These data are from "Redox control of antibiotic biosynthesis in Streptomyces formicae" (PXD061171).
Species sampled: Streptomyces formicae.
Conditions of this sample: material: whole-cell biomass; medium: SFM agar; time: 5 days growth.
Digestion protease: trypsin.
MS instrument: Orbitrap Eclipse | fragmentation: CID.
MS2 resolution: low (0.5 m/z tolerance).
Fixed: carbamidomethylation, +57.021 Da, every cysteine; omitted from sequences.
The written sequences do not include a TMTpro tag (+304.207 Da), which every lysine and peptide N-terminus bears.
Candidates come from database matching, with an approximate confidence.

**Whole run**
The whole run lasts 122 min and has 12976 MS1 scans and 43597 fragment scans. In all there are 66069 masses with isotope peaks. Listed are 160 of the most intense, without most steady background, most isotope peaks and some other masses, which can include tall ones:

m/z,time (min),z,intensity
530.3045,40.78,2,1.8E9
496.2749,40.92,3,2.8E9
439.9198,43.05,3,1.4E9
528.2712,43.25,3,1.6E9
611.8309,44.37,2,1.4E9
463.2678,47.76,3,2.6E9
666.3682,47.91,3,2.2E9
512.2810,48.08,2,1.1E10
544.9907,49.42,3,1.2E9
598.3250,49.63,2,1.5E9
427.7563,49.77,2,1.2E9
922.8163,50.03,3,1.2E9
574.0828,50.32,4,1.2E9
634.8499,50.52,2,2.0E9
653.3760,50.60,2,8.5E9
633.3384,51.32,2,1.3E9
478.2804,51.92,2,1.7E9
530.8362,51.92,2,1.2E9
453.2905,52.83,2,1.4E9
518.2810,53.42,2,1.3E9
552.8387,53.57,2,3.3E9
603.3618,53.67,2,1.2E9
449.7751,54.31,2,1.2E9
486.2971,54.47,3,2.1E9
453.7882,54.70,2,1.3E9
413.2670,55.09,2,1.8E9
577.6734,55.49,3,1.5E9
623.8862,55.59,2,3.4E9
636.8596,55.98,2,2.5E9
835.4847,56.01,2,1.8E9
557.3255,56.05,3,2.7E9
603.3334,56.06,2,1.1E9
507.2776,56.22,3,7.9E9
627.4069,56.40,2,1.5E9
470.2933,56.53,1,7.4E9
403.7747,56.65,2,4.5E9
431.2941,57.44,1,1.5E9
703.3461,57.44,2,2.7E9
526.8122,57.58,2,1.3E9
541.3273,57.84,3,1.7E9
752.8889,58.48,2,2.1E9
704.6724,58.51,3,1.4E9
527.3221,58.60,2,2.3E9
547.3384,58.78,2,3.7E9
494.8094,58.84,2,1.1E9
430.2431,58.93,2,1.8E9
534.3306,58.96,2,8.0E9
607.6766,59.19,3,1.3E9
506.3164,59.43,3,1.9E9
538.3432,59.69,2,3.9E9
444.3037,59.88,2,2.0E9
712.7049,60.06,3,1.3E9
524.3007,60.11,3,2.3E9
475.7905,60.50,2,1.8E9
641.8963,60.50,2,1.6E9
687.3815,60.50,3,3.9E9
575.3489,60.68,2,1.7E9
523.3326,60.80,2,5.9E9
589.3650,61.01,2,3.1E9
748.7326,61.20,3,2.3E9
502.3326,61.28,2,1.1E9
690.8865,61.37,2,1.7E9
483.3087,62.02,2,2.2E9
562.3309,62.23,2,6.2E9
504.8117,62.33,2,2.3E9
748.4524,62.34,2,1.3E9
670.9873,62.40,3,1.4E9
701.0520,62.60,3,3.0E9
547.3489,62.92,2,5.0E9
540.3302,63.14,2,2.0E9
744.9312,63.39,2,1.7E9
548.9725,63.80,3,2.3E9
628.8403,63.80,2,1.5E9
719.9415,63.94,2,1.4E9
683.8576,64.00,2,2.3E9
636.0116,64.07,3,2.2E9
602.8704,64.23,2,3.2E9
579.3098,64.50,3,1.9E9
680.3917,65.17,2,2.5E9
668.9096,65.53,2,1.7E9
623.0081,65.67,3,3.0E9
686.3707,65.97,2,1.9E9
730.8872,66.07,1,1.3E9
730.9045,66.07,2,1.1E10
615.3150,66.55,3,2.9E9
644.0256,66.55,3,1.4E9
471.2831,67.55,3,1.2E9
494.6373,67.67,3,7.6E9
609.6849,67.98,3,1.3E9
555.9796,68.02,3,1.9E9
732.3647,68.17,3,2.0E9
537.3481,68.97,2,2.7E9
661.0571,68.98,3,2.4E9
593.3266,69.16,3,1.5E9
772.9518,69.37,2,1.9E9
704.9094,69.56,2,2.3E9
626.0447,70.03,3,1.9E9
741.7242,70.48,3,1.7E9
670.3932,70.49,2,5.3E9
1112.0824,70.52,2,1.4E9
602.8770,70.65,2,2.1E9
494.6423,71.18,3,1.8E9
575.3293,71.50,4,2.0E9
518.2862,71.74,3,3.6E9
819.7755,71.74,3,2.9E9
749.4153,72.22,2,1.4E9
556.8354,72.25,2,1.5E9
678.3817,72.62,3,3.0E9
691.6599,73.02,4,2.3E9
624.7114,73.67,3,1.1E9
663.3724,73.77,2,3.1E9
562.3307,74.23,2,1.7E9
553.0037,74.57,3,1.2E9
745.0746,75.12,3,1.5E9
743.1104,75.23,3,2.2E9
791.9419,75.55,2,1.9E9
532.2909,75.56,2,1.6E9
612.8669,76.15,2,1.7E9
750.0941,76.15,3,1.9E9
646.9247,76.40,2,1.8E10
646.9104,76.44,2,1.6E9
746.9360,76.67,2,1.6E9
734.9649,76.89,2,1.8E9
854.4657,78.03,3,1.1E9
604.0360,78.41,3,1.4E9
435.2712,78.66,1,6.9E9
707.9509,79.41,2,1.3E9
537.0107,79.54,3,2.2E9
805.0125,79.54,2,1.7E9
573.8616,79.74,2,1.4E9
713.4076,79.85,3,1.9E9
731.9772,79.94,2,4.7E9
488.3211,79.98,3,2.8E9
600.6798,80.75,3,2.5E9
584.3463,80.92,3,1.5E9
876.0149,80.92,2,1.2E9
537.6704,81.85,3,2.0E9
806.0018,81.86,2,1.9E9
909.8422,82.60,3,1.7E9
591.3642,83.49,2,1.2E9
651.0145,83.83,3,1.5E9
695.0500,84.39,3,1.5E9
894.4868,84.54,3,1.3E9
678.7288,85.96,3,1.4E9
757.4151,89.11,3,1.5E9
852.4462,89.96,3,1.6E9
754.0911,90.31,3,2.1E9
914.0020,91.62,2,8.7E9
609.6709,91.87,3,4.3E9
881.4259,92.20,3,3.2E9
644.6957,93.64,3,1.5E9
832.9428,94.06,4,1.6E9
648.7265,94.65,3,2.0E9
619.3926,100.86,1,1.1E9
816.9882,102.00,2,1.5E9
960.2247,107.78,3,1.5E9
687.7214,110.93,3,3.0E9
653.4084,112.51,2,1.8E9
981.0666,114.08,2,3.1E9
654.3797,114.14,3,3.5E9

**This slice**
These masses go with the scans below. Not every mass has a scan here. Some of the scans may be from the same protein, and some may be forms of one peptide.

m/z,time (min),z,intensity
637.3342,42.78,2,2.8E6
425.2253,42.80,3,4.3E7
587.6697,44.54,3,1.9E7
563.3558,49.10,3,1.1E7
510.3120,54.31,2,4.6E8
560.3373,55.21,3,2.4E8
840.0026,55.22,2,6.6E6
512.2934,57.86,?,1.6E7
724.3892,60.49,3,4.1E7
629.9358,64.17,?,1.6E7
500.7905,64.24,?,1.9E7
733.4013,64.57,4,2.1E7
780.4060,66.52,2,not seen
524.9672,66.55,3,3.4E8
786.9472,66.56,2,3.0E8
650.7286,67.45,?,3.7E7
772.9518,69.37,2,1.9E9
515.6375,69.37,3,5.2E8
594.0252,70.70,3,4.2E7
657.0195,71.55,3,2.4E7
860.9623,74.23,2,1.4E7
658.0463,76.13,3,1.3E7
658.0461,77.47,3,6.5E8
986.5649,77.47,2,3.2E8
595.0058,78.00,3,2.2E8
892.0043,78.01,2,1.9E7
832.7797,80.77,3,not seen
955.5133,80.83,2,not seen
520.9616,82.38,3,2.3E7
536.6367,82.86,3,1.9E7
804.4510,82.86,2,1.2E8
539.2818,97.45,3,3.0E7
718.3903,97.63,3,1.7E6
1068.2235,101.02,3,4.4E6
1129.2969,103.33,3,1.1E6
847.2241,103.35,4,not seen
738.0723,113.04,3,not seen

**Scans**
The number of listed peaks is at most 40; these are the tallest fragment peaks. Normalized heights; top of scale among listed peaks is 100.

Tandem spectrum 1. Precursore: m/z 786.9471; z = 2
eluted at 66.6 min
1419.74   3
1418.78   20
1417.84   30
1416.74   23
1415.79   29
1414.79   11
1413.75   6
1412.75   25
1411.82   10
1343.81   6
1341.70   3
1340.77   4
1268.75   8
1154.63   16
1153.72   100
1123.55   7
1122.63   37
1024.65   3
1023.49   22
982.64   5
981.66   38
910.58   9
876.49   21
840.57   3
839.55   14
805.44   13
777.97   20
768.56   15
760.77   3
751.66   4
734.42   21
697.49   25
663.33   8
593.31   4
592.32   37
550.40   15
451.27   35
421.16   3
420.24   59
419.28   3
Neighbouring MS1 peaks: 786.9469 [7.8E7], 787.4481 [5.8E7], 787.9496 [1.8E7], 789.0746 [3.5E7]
Peaks accounted for:
- 451.27: y1 +K
- 550.40: y2 +V
- 697.49: y3 +F
- 768.56: y4 +A
- 839.55: y5 +A
- 910.58: y6 +A
- 981.66: y7 +A
- 1153.72: y9 +GD
- 420.24: b1 +N(deam)
- 592.32: b3 +GD
- 663.33: b4 +A
- 734.42: b5 +A
- 805.44: b6 +A
- 876.49: b7 +A
- 1023.49: b8 +F
- 1122.63: b9 +V
- 777.97: precursor-18^2
- 421.16: b1 isotope
- 593.31: b3 isotope
- 840.57: y5 isotope
- 982.64: y7 isotope
- 1024.65: b8 isotope
- 1123.55: b9 isotope
- 1154.63: y9 isotope
Sequences that fit:
- N(deam)GDAAAAFVK (probable, 95%)

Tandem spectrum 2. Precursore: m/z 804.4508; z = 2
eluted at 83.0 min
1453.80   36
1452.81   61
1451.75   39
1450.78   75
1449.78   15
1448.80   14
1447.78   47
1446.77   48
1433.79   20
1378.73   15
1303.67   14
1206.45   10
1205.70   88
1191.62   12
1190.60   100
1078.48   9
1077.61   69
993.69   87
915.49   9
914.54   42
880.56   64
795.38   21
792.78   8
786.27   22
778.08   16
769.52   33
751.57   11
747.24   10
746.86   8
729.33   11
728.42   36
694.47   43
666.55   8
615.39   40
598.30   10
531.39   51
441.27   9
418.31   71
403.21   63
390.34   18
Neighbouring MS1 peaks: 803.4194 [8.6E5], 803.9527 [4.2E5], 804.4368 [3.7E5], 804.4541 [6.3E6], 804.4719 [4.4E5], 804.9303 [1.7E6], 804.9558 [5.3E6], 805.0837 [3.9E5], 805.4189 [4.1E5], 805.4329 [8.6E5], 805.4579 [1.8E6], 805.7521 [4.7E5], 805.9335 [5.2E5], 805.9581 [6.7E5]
Peaks accounted for:
- 403.21: y3 +VER
- 615.39: y5 +PD
- 728.42: y6 +I
- 914.54: y8 +GE
- 1077.61: y9 +Y
- 1190.60: y10 +L
- 418.31: b1 +L
- 531.39: b2 +L
- 694.47: b3 +Y
- 751.57: b4 +G
- 880.56: b5 +E
- 993.69: b6 +I
- 1205.70: b8 +PD
- 1433.79: b10 +VE
- 598.30: y5-17
- 390.34: a1
- 666.55: a3
- 795.38: precursor-18^2
- 729.33: y6 isotope
- 915.49: y8 isotope
- 1078.48: y9 isotope
- 1191.62: y10 isotope
Sequences that fit:
- LLYGEIPDVER (confident, 99%)

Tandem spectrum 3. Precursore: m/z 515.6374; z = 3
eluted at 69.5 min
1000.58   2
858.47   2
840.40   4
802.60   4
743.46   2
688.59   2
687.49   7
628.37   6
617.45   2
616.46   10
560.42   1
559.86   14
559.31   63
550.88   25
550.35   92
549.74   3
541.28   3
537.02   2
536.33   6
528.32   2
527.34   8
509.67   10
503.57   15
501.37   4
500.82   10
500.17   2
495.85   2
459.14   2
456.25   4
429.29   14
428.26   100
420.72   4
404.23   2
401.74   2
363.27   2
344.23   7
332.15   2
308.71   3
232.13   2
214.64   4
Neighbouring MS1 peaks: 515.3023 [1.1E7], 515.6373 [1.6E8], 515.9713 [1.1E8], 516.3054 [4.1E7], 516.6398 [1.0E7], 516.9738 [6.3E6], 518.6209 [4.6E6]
Peaks accounted for:
- 232.13: y2 +GR
- 428.26: y4 +PV
- 214.64: y4^2
- 527.34: y5 +V
- 628.37: y6 +T
- 743.46: y7 +D
- 858.47: y8 +D
- 616.46: b3 +VVL
- 308.71: b3^2
- 687.49: b4 +A
- 344.23: b4^2
- 802.60: b5 +D
- 559.31: b8^2 +DTV
- 363.27: y7-18^2
- 840.40: y8-18
- 420.72: y8-18^2
- 456.25: y9-18^2
- 500.82: b7-18^2
- 550.35: b8-18^2
- 429.29: y4 isotope
- 528.32: y5 isotope
- 617.45: b3 isotope
- 688.59: b4 isotope
Sequences that fit:
- VVLADDTVPVGR (confident, 99%)

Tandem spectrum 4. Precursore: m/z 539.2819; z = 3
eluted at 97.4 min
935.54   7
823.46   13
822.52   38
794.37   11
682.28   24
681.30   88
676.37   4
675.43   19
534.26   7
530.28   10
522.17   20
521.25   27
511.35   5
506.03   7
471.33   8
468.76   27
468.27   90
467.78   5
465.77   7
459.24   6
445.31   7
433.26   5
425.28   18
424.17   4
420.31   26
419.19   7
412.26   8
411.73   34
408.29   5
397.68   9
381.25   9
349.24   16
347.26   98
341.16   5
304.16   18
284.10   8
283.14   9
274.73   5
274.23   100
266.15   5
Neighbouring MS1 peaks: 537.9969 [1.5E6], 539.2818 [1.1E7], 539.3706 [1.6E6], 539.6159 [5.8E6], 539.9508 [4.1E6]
Peaks accounted for:
- 304.16: y2 +ER
- 419.19: y3 +D
- 534.26: y4 +D
- 681.30: y5 +F
- 341.16: y5^2
- 794.37: y6 +L
- 397.68: y6^2
- 675.43: b4
- 822.52: b5 +F
- 411.73: b5^2
- 935.54: b6 +L
- 468.27: b6^2
- 459.24: b6-18^2
- 676.37: b4 isotope
- 682.28: y5 isotope
- 823.46: b5 isotope
Sequences that fit:
- ALADFLFDDER (confident, 99%)

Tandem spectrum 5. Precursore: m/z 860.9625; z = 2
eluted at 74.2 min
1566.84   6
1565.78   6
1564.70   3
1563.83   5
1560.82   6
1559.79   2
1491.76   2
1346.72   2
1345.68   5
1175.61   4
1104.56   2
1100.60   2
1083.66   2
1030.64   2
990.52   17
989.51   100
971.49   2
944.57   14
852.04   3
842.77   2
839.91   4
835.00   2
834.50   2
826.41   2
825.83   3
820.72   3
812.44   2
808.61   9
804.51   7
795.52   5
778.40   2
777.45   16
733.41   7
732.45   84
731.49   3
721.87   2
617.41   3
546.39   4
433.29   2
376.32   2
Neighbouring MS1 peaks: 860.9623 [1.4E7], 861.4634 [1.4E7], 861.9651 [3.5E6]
Peaks accounted for:
- 777.45: y7
- 989.51: y9 +PD
- 1104.56: y10 +D
- 1175.61: y11 +A
- 1345.68: y13 +GI
- 376.32: b1 +A
- 433.29: b2 +G
- 546.39: b3 +I
- 617.41: b4 +A
- 732.45: b5 +D
- 944.57: b7 +PD
- 1100.60: b8 +R
- 795.52: b13^2
- 971.49: y9-18
- 812.44: b6-17
- 1083.66: b8-17
- 852.04: precursor-18^2
- 733.41: b5 isotope
- 778.40: y7 isotope
- 990.52: y9 isotope
- 1346.72: y13 isotope
Sequences that fit:
- AGIADPDRPTGSFL (confident, 99%)

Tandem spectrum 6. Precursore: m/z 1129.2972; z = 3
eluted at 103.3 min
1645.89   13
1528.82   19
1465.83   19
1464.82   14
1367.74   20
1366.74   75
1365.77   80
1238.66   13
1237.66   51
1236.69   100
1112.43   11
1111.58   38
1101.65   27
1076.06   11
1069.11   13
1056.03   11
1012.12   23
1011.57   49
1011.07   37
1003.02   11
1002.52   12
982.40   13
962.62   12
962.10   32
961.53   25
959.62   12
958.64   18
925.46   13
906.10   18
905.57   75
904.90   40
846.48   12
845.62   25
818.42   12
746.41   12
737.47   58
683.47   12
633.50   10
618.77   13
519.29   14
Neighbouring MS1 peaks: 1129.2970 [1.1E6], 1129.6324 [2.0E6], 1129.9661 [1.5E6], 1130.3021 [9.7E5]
Peaks accounted for:
- 925.46: y5
- 1236.69: y8 +PLT
- 618.77: y8^2
- 1365.77: y9 +E
- 683.47: y9^2
- 1464.82: y10 +V
- 633.50: b3 +NTI
- 746.41: b4 +L
- 845.62: b5 +V
- 958.64: b6 +L
- 1645.89: b13
- 904.90: b14^2 +Y
- 961.53: b15^2 +L
- 1011.57: b16^2 +V
- 1076.06: b17^2 +E
- 1111.58: y17-18^2
- 846.48: b5 isotope
- 959.62: b6 isotope
- 1237.66: y8 isotope
- 1366.74: y9 isotope
Sequences that fit:
- NTILVLTSNLGSQYLVEPLTSEEEK (probable, 90%)

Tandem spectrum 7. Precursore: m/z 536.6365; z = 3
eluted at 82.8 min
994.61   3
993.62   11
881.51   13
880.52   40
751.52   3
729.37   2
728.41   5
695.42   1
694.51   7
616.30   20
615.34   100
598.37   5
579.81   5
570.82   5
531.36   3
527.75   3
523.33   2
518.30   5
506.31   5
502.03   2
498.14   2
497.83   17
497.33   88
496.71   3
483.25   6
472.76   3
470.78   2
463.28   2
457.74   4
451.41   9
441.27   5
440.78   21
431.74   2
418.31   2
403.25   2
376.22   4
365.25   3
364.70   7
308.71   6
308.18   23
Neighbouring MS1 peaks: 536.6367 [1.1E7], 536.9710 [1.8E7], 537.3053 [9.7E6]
Same neutral mass as scan 2, in a different charge state and at about the same time. Recurring here: scan 2's b2, b3, b4, b5, b6, y3, y5 and y6.
Peaks accounted for:
- 403.25: y3 +VER
- 518.30: y4 +D
- 615.34: y5 +P
- 308.18: y5^2
- 728.41: y6 +I
- 364.70: y6^2
- 457.74: y8^2 +GE
- 418.31: b1 +L
- 531.36: b2 +L
- 694.51: b3 +Y
- 751.52: b4 +G
- 880.52: b5 +E
- 440.78: b5^2
- 993.62: b6 +I
- 497.33: b6^2
- 616.30: y5 isotope
- 695.42: b3 isotope
- 729.37: y6 isotope
- 881.51: b5 isotope
- 994.61: b6 isotope
Sequences that fit:
- LLYGEIPDVER (confident, 99%)

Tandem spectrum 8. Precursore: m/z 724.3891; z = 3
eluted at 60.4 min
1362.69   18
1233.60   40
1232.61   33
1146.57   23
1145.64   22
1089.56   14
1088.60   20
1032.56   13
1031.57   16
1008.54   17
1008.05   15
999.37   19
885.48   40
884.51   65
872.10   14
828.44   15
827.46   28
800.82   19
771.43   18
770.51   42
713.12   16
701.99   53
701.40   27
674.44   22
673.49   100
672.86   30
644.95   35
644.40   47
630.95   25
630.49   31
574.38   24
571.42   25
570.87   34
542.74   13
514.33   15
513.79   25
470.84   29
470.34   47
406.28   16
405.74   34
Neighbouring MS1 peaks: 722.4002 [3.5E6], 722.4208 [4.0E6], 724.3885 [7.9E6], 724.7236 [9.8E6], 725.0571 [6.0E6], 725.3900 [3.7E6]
Peaks accounted for:
- 770.51: y8
- 827.46: y9 +G
- 884.51: y10 +G
- 1031.57: y11 +F
- 1088.60: y12 +G
- 1145.64: y13 +G
- 1232.61: y14 +S
- 574.38: b3 +AVV
- 405.74: b5^2 +VH
- 470.34: b6^2 +E
- 513.79: b7^2 +S
- 570.87: b9^2 +GG
- 644.40: b10^2 +F
- 701.40: b12^2 +GG
- 999.37: b19^2
- 1008.54: b7-18
- 673.49: b4 or y7
- 771.43: y8 isotope
- 828.44: y9 isotope
- 885.48: y10 isotope
- 1032.56: y11 isotope
- 1089.56: y12 isotope
Sequences that fit:
- AVVVHESGGFGGPGGEIAAR (confident, 99%)

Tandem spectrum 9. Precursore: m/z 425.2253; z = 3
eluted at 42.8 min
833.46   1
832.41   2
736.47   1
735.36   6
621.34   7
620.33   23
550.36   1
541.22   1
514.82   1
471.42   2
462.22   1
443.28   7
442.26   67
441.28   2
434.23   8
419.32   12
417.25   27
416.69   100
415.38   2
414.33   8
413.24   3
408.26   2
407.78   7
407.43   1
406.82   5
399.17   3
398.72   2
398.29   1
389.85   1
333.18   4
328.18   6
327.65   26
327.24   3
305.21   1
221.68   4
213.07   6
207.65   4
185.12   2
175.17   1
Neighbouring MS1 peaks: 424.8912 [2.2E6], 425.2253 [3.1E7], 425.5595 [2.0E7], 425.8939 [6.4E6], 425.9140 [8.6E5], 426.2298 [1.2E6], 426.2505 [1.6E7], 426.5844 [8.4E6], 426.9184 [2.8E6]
Peaks accounted for:
- 333.18: y3 +SAR
- 434.23: y4 +T
- 620.33: y5 +W
- 735.36: y6 +D
- 832.41: y7 +P
- 416.69: y7^2
- 442.26: b1 +H
- 221.68: b1^2
- 327.65: b3^2 +PD
- 407.78: y7-18^2
- 414.33: a1
- 419.32: precursor-18^3
- 443.28: b1 isotope
- 621.34: y5 isotope
- 736.47: y6 isotope
- 833.46: y7 isotope
Sequences that fit:
- HPDWTSAR (confident, 99%)

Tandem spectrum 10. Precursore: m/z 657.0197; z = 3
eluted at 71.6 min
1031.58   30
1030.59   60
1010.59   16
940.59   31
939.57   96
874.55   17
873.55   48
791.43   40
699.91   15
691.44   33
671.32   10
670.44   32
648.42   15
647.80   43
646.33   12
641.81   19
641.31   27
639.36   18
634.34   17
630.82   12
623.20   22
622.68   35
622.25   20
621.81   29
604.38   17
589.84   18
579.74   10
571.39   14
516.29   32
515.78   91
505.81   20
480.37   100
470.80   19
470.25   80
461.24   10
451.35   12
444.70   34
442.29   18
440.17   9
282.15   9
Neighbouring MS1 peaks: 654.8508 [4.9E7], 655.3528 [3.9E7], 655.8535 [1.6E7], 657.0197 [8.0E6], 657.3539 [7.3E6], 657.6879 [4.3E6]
Peaks accounted for:
- 442.29: y4
- 571.39: y5 +E
- 670.44: y6 +V
- 939.57: y9 +PTA
- 470.25: y9^2
- 1010.59: y10 +A
- 505.81: y10^2
- 589.84: y12^2 +PA
- 791.43: b4
- 1030.59: b7 +PAA
- 699.91: b11^2
- 671.32: y6 isotope
- 940.59: y9 isotope
- 1031.58: b7 isotope
Sequences that fit:
- ADWNPAAPTAVEPIGR (probable, 90%)

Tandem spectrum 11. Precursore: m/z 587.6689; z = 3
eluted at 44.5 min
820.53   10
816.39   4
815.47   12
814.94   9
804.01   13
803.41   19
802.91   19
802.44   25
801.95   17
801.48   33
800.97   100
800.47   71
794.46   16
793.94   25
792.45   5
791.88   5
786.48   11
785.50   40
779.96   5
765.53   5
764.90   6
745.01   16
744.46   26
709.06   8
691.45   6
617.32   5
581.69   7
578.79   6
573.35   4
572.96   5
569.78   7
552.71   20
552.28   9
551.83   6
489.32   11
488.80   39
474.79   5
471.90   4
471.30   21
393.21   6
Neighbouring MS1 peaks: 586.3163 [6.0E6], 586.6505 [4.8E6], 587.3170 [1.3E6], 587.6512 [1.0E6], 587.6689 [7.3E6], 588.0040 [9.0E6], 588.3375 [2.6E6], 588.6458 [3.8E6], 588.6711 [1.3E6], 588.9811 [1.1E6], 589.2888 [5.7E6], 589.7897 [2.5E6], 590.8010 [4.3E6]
Peaks accounted for:
- 489.32: y5
- 617.32: y7 +GA
- 785.50: y9 +PA
- 393.21: y9^2
- 691.45: b4
- 820.53: b5 +E
- 488.80: b6^2 +R
- 572.96: b8^2 +PA
- 709.06: b12^2
- 744.46: b13^2 +A
- 793.94: b14^2 +V
- 471.30: y10^2 or y5-18
- 786.48: y9 isotope
Sequences that fit:
- SVTVERPAGASGAVR (confident, 99%)

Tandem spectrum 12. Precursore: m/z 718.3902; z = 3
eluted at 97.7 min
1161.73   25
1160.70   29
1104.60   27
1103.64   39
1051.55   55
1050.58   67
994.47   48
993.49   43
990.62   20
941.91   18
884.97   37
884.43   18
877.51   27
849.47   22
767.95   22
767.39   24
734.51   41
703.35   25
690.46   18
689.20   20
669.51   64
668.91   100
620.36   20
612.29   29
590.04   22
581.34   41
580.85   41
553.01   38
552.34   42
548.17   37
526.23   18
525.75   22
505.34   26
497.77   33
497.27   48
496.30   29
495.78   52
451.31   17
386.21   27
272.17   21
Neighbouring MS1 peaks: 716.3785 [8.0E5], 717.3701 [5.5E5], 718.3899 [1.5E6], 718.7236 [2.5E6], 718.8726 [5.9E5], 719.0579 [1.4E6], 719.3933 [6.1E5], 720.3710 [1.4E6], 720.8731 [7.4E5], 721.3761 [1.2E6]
Peaks accounted for:
- 272.17: y2 +PR
- 386.21: y3 +N
- 620.36: y5 +YA
- 767.39: y6 +F
- 993.49: y8 +PE
- 497.27: y8^2
- 1050.58: y9 +G
- 525.75: y9^2
- 505.34: b2 +TV
- 877.51: b6
- 990.62: b7 +L
- 1103.64: b8 +L
- 552.34: b8^2
- 1160.70: b9 +G
- 580.85: b9^2
- 884.97: b14^2
- 941.91: b15^2 +N
- 734.51: a5
- 1051.55: y9 isotope
- 1104.60: b8 isotope
- 1161.73: b9 isotope
Sequences that fit:
- TVSLGDLLGPEFYANPR (confident, 99%)

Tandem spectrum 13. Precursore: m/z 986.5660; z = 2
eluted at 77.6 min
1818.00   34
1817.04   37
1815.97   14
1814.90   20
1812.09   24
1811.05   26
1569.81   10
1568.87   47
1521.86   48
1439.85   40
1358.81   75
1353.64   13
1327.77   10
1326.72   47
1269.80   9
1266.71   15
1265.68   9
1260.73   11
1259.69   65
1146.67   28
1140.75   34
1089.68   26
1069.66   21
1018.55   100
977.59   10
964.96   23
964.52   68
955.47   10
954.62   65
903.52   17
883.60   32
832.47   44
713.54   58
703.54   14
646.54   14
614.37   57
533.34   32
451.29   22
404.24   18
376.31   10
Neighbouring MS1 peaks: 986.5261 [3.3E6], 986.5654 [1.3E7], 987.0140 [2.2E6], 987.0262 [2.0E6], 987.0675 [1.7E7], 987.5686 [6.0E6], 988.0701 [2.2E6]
Peaks accounted for:
- 451.29: y1 +K
- 614.37: y2 +Y
- 713.54: y3 +V
- 883.60: y5 +GI
- 954.62: y6 +A
- 1069.66: y7 +D
- 1140.75: y8 +A
- 1269.80: y9 +E
- 1326.72: y10 +G
- 1439.85: y11 +L
- 1568.87: y12 +E
- 404.24: b1 +V
- 533.34: b2 +E
- 646.54: b3 +L
- 703.54: b4 +G
- 832.47: b5 +E
- 903.52: b6 +A
- 1018.55: b7 +D
- 1089.68: b8 +A
- 1146.67: b9 +G
- 1259.69: b10 +I
- 1358.81: b11 +V
- 1521.86: b12 +Y
- 376.31: a1
- 977.59: precursor-18^2
- 955.47: y6 isotope
- 1260.73: b10 isotope
- 1327.77: y10 isotope
- 1569.81: y12 isotope
Sequences that fit:
- VELGEADAGIVYK (confident, 99%)

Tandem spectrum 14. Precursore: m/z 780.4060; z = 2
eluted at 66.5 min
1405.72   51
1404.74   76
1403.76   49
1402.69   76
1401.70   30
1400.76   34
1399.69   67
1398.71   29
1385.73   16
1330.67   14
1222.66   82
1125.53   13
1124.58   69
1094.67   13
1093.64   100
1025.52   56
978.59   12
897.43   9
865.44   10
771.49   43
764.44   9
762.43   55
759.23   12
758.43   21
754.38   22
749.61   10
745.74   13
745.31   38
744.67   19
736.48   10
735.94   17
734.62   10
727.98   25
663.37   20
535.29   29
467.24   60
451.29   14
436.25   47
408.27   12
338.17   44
Peaks accounted for:
- 338.17: y2 +YR
- 467.24: y3 +E
- 897.43: y7
- 1025.52: y9 +GA
- 1124.58: y10 +V
- 436.25: b1 +M
- 535.29: b2 +V
- 663.37: b4 +GA
- 764.44: b5 +T
- 865.44: b6 +T
- 978.59: b7 +L
- 1093.64: b8 +D
- 1222.66: b9 +E
- 1385.73: b10 +Y
- 408.27: a1
- 736.48: a5
- 771.49: precursor-18^2
- 1094.67: b8 isotope
- 1125.53: y10 isotope
Sequences that fit:
- MVGATTLDEYR (confident, 99%)

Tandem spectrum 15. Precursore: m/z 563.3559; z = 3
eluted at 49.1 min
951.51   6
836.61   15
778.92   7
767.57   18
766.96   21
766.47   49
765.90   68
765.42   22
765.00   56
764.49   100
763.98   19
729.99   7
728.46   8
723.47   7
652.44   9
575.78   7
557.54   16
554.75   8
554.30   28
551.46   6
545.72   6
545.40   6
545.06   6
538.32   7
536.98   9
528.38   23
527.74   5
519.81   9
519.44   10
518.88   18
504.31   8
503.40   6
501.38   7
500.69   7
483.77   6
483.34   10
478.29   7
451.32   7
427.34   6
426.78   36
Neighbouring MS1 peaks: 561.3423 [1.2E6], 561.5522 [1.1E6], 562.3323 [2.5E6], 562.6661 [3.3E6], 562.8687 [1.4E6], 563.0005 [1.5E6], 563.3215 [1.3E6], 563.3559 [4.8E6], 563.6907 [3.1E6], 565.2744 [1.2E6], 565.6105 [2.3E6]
Peaks accounted for:
- 451.32: y1 +K
- 538.32: y2 +S
- 652.44: y3 +N
- 723.47: y4 +A
- 836.61: y5 +L
- 951.51: y6 +D
- 426.78: b2^2 +KD
- 483.34: b3^2 +L
- 518.88: b4^2 +A
- 557.54: precursor-18^3
Sequences that fit:
- KDLANSK (confident, 99%)

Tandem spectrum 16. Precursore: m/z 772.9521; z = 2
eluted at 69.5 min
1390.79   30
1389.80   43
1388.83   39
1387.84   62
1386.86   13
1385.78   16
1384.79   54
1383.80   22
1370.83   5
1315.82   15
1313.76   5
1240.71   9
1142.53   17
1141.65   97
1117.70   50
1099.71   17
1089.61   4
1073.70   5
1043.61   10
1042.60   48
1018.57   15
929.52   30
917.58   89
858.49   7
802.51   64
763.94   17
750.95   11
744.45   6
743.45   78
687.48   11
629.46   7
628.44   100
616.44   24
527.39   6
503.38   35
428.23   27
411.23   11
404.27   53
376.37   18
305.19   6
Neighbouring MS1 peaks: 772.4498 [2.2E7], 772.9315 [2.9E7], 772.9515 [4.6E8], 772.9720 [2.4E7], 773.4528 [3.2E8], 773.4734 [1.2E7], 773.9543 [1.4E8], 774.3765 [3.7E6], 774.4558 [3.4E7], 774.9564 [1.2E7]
Same neutral mass as scan 3, at another charge and at about the same time. The peaks in common include scan 3's b3, b4, b5, y4, y5, y6, y7 and y8.
Peaks accounted for:
- 428.23: y4
- 527.39: y5 +V
- 628.44: y6 +T
- 743.45: y7 +D
- 858.49: y8 +D
- 929.52: y9 +A
- 1042.60: y10 +L
- 1141.65: y11 +V
- 404.27: b1 +V
- 503.38: b2 +V
- 616.44: b3 +L
- 687.48: b4 +A
- 802.51: b5 +D
- 917.58: b6 +D
- 1018.57: b7 +T
- 1117.70: b8 +V
- 1313.76: b10 +PV
- 1370.83: b11 +G
- 411.23: y4-17
- 1099.71: b8-18
- 376.37: a1
- 1089.61: a8
- 763.94: precursor-18^2
- 629.46: y6 isotope
- 744.45: y7 isotope
- 1043.61: y10 isotope
- 1142.53: y11 isotope
Sequences that fit:
- VVLADDTVPVGR (confident, 99%)

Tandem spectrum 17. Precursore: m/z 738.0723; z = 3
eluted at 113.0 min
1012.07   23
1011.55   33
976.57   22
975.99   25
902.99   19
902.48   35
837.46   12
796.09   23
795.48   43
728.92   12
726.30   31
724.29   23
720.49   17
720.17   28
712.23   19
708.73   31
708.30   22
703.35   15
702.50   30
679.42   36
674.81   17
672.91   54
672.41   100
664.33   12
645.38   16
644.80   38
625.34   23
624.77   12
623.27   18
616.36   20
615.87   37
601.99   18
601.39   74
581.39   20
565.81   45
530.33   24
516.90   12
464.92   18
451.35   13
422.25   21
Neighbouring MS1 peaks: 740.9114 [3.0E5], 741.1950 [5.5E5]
Peaks accounted for:
- 623.27: y6
- 724.29: y7 +T
- 837.46: y8 +L
- 601.39: b9^2
- 644.80: b10^2 +S
- 795.48: b13^2 +SLT
- 902.48: b15^2 +DV
- 975.99: b16^2 +F
- 616.36: b3-17
- 679.42: b11-18^2
- 1011.55: y10 or b17^2
Sequences that fit:
- DVNLTVLAASSLTDVFATA (possible, 60%)

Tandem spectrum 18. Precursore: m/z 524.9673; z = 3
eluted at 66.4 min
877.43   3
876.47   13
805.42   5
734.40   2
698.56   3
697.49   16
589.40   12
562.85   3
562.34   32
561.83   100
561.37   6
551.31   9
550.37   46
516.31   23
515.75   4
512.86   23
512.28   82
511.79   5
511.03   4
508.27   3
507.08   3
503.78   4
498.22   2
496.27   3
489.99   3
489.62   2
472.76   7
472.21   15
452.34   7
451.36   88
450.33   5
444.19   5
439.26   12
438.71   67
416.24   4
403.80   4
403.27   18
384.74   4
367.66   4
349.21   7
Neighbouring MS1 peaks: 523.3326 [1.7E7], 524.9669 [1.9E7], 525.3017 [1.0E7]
Same neutral mass as scan 1, at another charge and at about the same time. Recurring here: scan 1's b5, b6, b7, y1, y2 and y3.
Peaks accounted for:
- 451.36: y1 +K
- 550.37: y2 +V
- 697.49: y3 +F
- 384.74: y4^2 +A
- 734.40: b5
- 805.42: b6 +A
- 403.27: b6^2
- 876.47: b7 +A
- 438.71: b7^2
- 512.28: b8^2 +F
- 561.83: b9^2 +V
- 452.34: y1 isotope
- 551.31: y2 isotope
- 698.56: y3 isotope
- 877.43: b7 isotope
Sequences that fit:
- N(deam)GDAAAAFVK (probable, 90%)

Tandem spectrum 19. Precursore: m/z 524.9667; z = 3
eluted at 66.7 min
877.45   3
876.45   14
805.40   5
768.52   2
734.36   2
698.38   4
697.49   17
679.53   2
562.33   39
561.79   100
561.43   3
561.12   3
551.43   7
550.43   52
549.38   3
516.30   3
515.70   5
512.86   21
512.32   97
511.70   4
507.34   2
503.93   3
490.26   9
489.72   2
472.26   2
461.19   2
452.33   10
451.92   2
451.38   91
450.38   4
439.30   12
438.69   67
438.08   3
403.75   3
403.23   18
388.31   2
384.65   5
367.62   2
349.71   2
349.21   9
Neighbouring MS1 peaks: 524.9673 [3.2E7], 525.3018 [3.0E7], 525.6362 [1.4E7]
The same neutral mass as scan 1, in a different charge state and at about the same time. The peaks in common include that scan's b5, b6, b7, y1, y2, y3 and y4.
Peaks accounted for:
- 451.38: y1 +K
- 550.43: y2 +V
- 697.49: y3 +F
- 349.21: y3^2
- 768.52: y4 +A
- 734.36: b5
- 367.62: b5^2
- 805.40: b6 +A
- 403.23: b6^2
- 876.45: b7 +A
- 438.69: b7^2
- 512.32: b8^2 +F
- 561.79: b9^2 +V
- 551.43: y2 isotope
- 698.38: y3 isotope
- 877.45: b7 isotope
Sequences that fit:
- N(deam)GDAAAAFVK (likely, 80%)

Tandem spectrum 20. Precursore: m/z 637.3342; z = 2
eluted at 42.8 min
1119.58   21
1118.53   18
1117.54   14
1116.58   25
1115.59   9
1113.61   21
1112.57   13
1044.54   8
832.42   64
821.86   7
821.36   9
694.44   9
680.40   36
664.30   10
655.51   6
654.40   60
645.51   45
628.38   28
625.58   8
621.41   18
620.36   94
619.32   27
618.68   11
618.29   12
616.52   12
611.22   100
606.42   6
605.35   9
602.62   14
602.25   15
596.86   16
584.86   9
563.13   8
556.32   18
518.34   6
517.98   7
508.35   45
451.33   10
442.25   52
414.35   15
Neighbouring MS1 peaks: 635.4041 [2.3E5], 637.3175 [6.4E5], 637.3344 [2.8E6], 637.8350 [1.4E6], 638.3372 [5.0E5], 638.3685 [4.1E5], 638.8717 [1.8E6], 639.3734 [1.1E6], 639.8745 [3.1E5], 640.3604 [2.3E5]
The same neutral mass as scan 9, at another charge and at about the same time. Recurring here: that scan's b1, y5 and y7.
Peaks accounted for:
- 620.36: y5
- 832.42: y7 +PD
- 442.25: b1 +H
- 654.40: b3 +PD
- 602.25: y5-18
- 414.35: a1
- 628.38: precursor-18^2
- 621.41: y5 isotope
- 655.51: b3 isotope
Sequences that fit:
- HPDWTSAR (probable, 85%)

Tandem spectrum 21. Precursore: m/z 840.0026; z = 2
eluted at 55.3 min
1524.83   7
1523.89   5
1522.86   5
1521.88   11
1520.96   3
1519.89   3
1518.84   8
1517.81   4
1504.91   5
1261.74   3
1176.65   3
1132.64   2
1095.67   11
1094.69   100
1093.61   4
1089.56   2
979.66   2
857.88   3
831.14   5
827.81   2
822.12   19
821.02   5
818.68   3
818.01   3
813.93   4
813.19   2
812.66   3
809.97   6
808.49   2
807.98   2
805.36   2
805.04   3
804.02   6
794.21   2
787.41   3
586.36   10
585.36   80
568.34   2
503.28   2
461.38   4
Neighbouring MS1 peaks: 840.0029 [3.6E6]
Peaks accounted for:
- 585.36: y5
- 1132.64: y7 +KD
- 1261.74: y8 +E
- 979.66: b3 +IEK
- 1094.69: b4 +D
- 1504.91: b8
- 568.34: y5-17
- 831.14: precursor-18^2
- 586.36: y5 isotope
- 1095.67: b4 isotope
Sequences that fit:
- IEKDPALER (confident, 98%)

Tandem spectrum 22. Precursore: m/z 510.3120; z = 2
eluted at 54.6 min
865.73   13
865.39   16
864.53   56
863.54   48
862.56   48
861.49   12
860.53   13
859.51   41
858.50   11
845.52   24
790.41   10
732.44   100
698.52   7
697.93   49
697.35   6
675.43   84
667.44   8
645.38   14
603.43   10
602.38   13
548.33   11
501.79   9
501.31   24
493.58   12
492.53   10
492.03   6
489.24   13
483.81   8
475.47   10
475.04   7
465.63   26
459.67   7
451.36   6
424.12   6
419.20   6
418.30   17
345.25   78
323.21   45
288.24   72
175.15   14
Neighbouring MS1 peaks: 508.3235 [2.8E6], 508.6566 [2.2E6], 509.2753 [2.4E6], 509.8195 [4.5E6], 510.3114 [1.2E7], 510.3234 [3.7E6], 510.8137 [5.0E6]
Peaks accounted for:
- 175.15: y1 +R
- 288.24: y2 +L
- 345.25: y3 +G
- 602.38: y6 +AAD
- 418.30: b1 +L
- 489.24: b2 +A
- 675.43: b4 +AD
- 732.44: b5 +G
- 845.52: b6 +L
- 501.31: precursor-18^2
- 419.20: b1 isotope
Sequences that fit:
- LAADGLR (probable, 95%)

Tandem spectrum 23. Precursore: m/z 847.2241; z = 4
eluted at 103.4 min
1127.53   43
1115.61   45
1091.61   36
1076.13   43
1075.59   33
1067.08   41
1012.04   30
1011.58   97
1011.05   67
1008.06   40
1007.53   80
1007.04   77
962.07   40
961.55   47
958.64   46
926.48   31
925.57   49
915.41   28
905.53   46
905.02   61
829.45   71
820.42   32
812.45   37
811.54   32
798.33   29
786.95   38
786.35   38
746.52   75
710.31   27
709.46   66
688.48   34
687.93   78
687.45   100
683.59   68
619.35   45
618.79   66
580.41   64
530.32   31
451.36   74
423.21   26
The same neutral mass as scan 6, at another charge and at about the same time. The peaks in common include scan 6's b4, b6, b14^2, b15^2, b16^2, b17^2 and y5.
Peaks accounted for:
- 451.36: y1 +K
- 580.41: y2 +E
- 709.46: y3 +E
- 925.57: y5 +SE
- 1007.04: y15^2
- 746.52: b4
- 423.21: b5^2 +V
- 958.64: b6 +L
- 905.02: b14^2
- 961.55: b15^2 +L
- 1011.58: b16^2 +V
- 1075.59: b17^2 +E
- 710.31: y3 isotope
- 926.48: y5 isotope
Sequences that fit:
- NTILVLTSNLGSQYLVEPLTSEEEK (probable, 90%)

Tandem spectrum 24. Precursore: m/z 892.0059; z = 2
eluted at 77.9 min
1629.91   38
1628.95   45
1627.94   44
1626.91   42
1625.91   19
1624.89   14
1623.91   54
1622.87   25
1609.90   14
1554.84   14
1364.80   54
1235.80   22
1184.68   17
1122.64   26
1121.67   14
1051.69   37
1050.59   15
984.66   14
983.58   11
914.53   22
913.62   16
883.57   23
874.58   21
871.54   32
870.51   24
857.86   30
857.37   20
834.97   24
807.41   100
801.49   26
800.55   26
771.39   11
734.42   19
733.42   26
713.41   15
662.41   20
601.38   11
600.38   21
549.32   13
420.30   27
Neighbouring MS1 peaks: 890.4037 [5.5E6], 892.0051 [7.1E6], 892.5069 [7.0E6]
Peaks accounted for:
- 600.38: y5
- 800.55: y7 +AE
- 913.62: y8 +I
- 1050.59: y9 +H
- 1121.67: y10 +A
- 420.30: b1 +D
- 549.32: b2 +E
- 662.41: b3 +L
- 733.42: b4 +A
- 870.51: b5 +H
- 983.58: b6 +I
Sequences that fit:
- DELAHIAELQIAR (confident, 99%)

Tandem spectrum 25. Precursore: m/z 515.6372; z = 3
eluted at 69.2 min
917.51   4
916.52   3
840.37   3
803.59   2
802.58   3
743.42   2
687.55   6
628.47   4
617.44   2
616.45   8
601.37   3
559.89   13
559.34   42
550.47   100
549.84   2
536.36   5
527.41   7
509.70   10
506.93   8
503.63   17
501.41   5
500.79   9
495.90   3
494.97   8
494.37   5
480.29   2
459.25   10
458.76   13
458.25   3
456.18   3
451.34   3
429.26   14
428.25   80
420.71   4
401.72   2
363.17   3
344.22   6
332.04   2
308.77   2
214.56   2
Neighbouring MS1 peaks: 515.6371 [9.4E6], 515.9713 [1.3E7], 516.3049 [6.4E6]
The same neutral mass as scan 16, in a different charge state and at about the same time. The peaks in common include that scan's b3, b4, b5, b6, y4, y5, y6 and y7.
Peaks accounted for:
- 428.25: y4
- 527.41: y5 +V
- 628.47: y6 +T
- 743.42: y7 +D
- 616.45: b3 +VVL
- 687.55: b4 +A
- 802.58: b5 +D
- 917.51: b6 +D
- 459.25: b6^2
- 559.34: b8^2 +TV
- 500.79: b7-18^2
- 550.47: b8-18^2
- 429.26: y4 isotope
- 617.44: b3 isotope
- 803.59: b5 isotope
Sequences that fit:
- VVLADDTVPVGR (confident, 99%)

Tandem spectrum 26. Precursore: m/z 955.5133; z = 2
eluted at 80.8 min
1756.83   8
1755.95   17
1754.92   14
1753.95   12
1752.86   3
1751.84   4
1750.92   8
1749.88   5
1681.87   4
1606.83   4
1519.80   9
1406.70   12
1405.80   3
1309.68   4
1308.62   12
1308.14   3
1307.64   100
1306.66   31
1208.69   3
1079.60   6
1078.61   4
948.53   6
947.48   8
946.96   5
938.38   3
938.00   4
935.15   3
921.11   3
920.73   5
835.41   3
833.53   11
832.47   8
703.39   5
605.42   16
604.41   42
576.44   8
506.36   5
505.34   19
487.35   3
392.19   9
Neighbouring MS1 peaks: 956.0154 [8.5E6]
Peaks accounted for:
- 832.47: y8
- 947.48: y9 +D
- 1306.66: y12 +PFD
- 1405.80: y13 +V
- 392.19: b1 +S
- 505.34: b2 +L
- 604.41: b3 +V
- 1078.61: b7
- 487.35: b2-18
- 576.44: a3
- 506.36: b2 isotope
- 948.53: y9 isotope
Sequences that fit:
- SLVPFDDETVAASVR (confident, 99%)

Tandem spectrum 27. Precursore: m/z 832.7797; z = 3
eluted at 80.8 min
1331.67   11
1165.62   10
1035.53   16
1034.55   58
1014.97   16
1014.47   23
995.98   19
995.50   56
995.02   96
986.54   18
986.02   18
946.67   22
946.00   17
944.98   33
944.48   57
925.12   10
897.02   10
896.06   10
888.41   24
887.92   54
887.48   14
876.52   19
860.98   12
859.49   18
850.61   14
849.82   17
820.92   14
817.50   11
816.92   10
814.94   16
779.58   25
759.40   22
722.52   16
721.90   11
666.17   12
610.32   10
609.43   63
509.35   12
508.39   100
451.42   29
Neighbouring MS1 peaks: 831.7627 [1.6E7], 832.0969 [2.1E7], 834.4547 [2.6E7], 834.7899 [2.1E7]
Peaks accounted for:
- 451.42: y1 +K
- 508.39: y2 +G
- 609.43: y3 +T
- 722.52: y4 +L
- 779.58: y5 +G
- 850.61: y6 +A
- 1165.62: y8 +WE
- 876.52: b5
- 1034.55: b7 +GT
- 1331.67: b10 +PEA
- 759.40: b11^2 +W
- 887.92: b14^2 +EAG
- 944.48: b15^2 +L
- 995.02: b16^2 +T
- 814.94: b12-18^2
- 986.02: b16-18^2
- 859.49: b13^2 or b5-17
- 509.35: y2 isotope
- 610.32: y3 isotope
- 1035.53: b7 isotope
Sequences that fit:
- SNEQIGTPEAWEAGLTGK (confident, 99%)

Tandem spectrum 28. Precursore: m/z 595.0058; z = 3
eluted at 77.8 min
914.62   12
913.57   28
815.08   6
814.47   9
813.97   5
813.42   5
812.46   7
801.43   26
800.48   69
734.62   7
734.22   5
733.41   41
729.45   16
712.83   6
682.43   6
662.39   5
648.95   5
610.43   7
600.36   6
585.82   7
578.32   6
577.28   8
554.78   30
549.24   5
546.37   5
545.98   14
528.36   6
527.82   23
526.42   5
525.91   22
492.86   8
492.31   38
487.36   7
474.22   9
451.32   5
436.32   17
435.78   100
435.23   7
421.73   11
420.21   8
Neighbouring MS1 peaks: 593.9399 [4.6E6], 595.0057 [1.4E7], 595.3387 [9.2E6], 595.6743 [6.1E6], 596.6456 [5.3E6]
The same neutral mass as scan 24, in a different charge state and at about the same time. The peaks in common include scan 24's b1, b2, b3, b4, y5, y7 and y8.
Peaks accounted for:
- 487.36: y4
- 600.36: y5 +L
- 729.45: y6 +E
- 800.48: y7 +A
- 913.57: y8 +I
- 525.91: y9^2 +H
- 682.43: y12^2 +ELA
- 420.21: b1 +D
- 549.24: b2 +E
- 662.39: b3 +L
- 733.41: b4 +A
- 435.78: b5^2 +H
- 492.31: b6^2 +I
- 527.82: b7^2 +A
- 648.95: b9^2 +EL
- 712.83: b10^2 +Q
- 734.22: b4 isotope
- 801.43: y7 isotope
- 914.62: y8 isotope
Sequences that fit:
- DELAHIAELQIAR (confident, 99%)

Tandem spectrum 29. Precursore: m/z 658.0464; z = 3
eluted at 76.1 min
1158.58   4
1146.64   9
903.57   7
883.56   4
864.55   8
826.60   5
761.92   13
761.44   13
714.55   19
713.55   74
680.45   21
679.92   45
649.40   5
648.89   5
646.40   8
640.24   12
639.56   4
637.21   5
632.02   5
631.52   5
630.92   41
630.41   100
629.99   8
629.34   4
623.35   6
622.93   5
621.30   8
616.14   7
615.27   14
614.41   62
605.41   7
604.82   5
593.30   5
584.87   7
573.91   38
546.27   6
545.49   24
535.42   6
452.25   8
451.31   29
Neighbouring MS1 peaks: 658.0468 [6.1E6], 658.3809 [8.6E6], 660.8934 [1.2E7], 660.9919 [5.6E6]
The same neutral mass as scan 13, in a different charge state, but 2 min earlier. Shared peaks include that scan's b3, b6, b9, y1, y2, y3 and y5.
Peaks accounted for:
- 451.31: y1 +K
- 614.41: y2 +Y
- 713.55: y3 +V
- 826.60: y4 +I
- 883.56: y5 +G
- 535.42: y7^2 +DA
- 646.40: b3 +VEL
- 903.57: b6 +GEA
- 545.49: b8^2 +DA
- 1146.64: b9 +G
- 573.91: b9^2
- 630.41: b10^2 +I
- 679.92: b11^2 +V
- 761.44: b12^2 +Y
- 615.27: y2 isotope
- 714.55: y3 isotope
Sequences that fit:
- VELGEADAGIVYK (confident, 99%)

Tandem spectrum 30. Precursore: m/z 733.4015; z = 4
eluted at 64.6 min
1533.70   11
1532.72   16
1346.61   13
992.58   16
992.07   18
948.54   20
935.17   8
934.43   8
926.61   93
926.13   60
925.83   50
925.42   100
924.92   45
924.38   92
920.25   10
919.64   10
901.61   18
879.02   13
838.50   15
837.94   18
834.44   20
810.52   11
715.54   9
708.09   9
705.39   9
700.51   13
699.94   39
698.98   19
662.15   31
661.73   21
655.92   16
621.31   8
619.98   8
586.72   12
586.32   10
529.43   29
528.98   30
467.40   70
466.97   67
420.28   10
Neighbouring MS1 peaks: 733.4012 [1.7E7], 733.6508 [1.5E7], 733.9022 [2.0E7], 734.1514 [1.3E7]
Peaks accounted for:
- 810.52: y4
- 528.98: y8^3
- 879.02: y10^2 +GD
- 586.72: y10^3
- 992.07: y12^2 +PE
- 662.15: y12^3
- 837.94: y16^3
- 420.28: b1 +D
- 705.39: b3 +VW
- 834.44: b4 +E
- 948.54: b5 +N
- 1346.61: b9
- 1532.72: b11 +AD
- 708.09: b13^3 +KR
- 699.94: y13^3 or y6^2
- 1533.70: b11 isotope
Sequences that fit:
- DVWENPEGDADKRPYVK (confident, 99%)

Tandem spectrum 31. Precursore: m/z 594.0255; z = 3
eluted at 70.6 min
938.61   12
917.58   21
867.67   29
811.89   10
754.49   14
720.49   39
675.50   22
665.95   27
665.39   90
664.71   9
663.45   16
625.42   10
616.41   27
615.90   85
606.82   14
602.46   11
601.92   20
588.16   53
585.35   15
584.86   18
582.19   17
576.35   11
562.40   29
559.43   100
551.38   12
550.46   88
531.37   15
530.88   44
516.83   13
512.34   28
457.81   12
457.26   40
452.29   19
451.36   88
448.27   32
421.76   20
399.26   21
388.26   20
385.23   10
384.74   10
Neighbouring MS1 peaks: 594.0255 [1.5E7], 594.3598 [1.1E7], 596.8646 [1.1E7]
Peaks accounted for:
- 451.36: y1 +K
- 550.46: y2 +V
- 663.45: y3 +L
- 720.49: y4 +G
- 867.67: y5 +F
- 938.61: y6 +A
- 421.76: b5^2
- 457.26: b6^2 +A
- 530.88: b7^2 +F
- 559.43: b8^2 +G
- 615.90: b9^2 +L
- 665.39: b10^2 +V
- 448.27: b6-18^2
- 576.35: a3
- 588.16: precursor-18^3
- 452.29: y1 isotope
- 551.38: y2 isotope
Sequences that fit:
- EVAHTAFGLVK (confident, 99%)

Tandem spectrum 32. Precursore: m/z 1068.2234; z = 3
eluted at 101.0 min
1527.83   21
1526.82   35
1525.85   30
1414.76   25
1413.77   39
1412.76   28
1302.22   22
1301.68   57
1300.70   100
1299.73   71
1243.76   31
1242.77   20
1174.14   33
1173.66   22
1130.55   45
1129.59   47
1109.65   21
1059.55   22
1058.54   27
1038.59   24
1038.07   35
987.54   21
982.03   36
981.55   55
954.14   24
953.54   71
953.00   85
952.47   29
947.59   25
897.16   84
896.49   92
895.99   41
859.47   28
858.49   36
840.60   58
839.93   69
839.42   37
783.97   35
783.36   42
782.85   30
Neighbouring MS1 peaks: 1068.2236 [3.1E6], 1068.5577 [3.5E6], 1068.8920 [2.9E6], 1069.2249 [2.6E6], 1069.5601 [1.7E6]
Peaks accounted for:
- 858.49: y10
- 987.54: y11 +E
- 1058.54: y12 +A
- 1129.59: y13 +A
- 1299.73: y15 +GI
- 1412.76: y16 +I
- 1525.85: y17 +L
- 782.85: b11^2
- 839.42: b12^2 +L
- 895.99: b13^2 +L
- 952.47: b14^2 +I
- 1242.77: y14 or y25^2
- 1059.55: y12 isotope
- 1526.82: y17 isotope
Sequences that fit:
- ELGDDYLSTEHLLIGIAAEGGAAGEALGR (probable, 90%)

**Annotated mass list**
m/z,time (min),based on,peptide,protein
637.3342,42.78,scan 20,HPDWTSAR,Putative secreted peptidase (A0A291Q7P9)
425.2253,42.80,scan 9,HPDWTSAR,Putative secreted peptidase (A0A291Q7P9)
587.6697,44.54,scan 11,SVTVERPAGASGAVR,Putative secreted peptidase (A0A291Q7P9)
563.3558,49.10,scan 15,KDLANSK,"Molybdenum ABC transporter, periplasmic molybdenum-binding protein ModA (A0A291Q6W7)"
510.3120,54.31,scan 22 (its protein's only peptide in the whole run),LAADGLR,Arylsulfatase (A0A291Q2F2) (rests on one peptide)
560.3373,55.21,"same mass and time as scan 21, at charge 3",IEKDPALER,clpB
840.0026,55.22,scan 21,IEKDPALER,clpB
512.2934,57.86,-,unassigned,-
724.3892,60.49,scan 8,AVVVHESGGFGGPGGEIAAR,3-methyl-2-oxobutanoate dehydrogenase (2-methylpropanoyl-transferring) (A0A291QBQ8)
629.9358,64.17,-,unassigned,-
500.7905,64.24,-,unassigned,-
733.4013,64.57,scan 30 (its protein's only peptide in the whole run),DVWENPEGDADKRPYVK,Leucine-binding protein domain-containing protein (A0A291QJ66) (rests on one peptide)
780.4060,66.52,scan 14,MVGATTLDEYR,clpB
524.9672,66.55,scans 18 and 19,N(deam)GDAAAAFVK,"Molybdenum ABC transporter, periplasmic molybdenum-binding protein ModA (A0A291Q6W7)"
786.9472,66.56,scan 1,N(deam)GDAAAAFVK,"Molybdenum ABC transporter, periplasmic molybdenum-binding protein ModA (A0A291Q6W7)"
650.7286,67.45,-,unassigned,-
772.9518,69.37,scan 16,VVLADDTVPVGR,"Molybdenum ABC transporter, periplasmic molybdenum-binding protein ModA (A0A291Q6W7)"
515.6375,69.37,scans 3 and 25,VVLADDTVPVGR,"Molybdenum ABC transporter, periplasmic molybdenum-binding protein ModA (A0A291Q6W7)"
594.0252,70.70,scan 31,EVAHTAFGLVK,Putative secreted peptidase (A0A291Q7P9)
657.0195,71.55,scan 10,ADWNPAAPTAVEPIGR,3-methyl-2-oxobutanoate dehydrogenase (2-methylpropanoyl-transferring) (A0A291QBQ8)
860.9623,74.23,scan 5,AGIADPDRPTGSFL,clpB
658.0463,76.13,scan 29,VELGEADAGIVYK,"Molybdenum ABC transporter, periplasmic molybdenum-binding protein ModA (A0A291Q6W7)"
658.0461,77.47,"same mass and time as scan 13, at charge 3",VELGEADAGIVYK,"Molybdenum ABC transporter, periplasmic molybdenum-binding protein ModA (A0A291Q6W7)"
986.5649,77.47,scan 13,VELGEADAGIVYK,"Molybdenum ABC transporter, periplasmic molybdenum-binding protein ModA (A0A291Q6W7)"
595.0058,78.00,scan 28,DELAHIAELQIAR,clpB
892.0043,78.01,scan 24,DELAHIAELQIAR,clpB
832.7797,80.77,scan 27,SNEQIGTPEAWEAGLTGK,Putative secreted peptidase (A0A291Q7P9)
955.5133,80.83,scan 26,SLVPFDDETVAASVR,3-methyl-2-oxobutanoate dehydrogenase (2-methylpropanoyl-transferring) (A0A291QBQ8)
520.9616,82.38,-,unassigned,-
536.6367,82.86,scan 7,LLYGEIPDVER,clpB
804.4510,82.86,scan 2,LLYGEIPDVER,clpB
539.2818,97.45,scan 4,ALADFLFDDER,clpB
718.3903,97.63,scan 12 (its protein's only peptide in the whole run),TVSLGDLLGPEFYANPR,SGNH hydrolase family (A0A291QA27) (rests on one peptide)
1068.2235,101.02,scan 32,ELGDDYLSTEHLLIGIAAEGGAAGEALGR,clpB
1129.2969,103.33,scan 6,NTILVLTSNLGSQYLVEPLTSEEEK,clpB
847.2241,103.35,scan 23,NTILVLTSNLGSQYLVEPLTSEEEK,clpB
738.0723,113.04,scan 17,DVNLTVLAASSLTDVFATA (uncertain),"Molybdenum ABC transporter, periplasmic molybdenum-binding protein ModA (A0A291Q6W7), if the peptide is right"

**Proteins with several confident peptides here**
- Scans 1, 3, 13, 15, 16, 18, 25 and 29: 4 peptides of Molybdenum ABC transporter, periplasmic molybdenum-binding protein ModA (KY5_2512c, A0A291Q6W7). These scans cover residues 141-147, 150-161, 190-202 and 237-246 of its 265 residues. Scans 17 and 19 may belong here too.
- Scans 2, 4, 5, 6, 7, 14, 21, 23, 24, 28 and 32: 8 peptides of Chaperone protein ClpB (clpB, A0A291QCB4). These scans cover residues 101-129, 312-322, 325-333, 503-513, 595-608, 623-633, 717-741 and 773-785 of its 867 residues.
- Scans 8, 10 and 26: 3 peptides of 3-methyl-2-oxobutanoate dehydrogenase (2-methylpropanoyl-transferring) (KY5_4121, A0A291QBQ8). These scans cover residues 194-209, 252-266 and 271-290 of its 342 residues.
- Scans 9, 11, 20, 27 and 31: 4 peptides of Putative secreted peptidase (KY5_2507c, A0A291Q7P9). These scans cover residues 71-85, 202-219, 450-457 and 583-593 of its 1223 residues.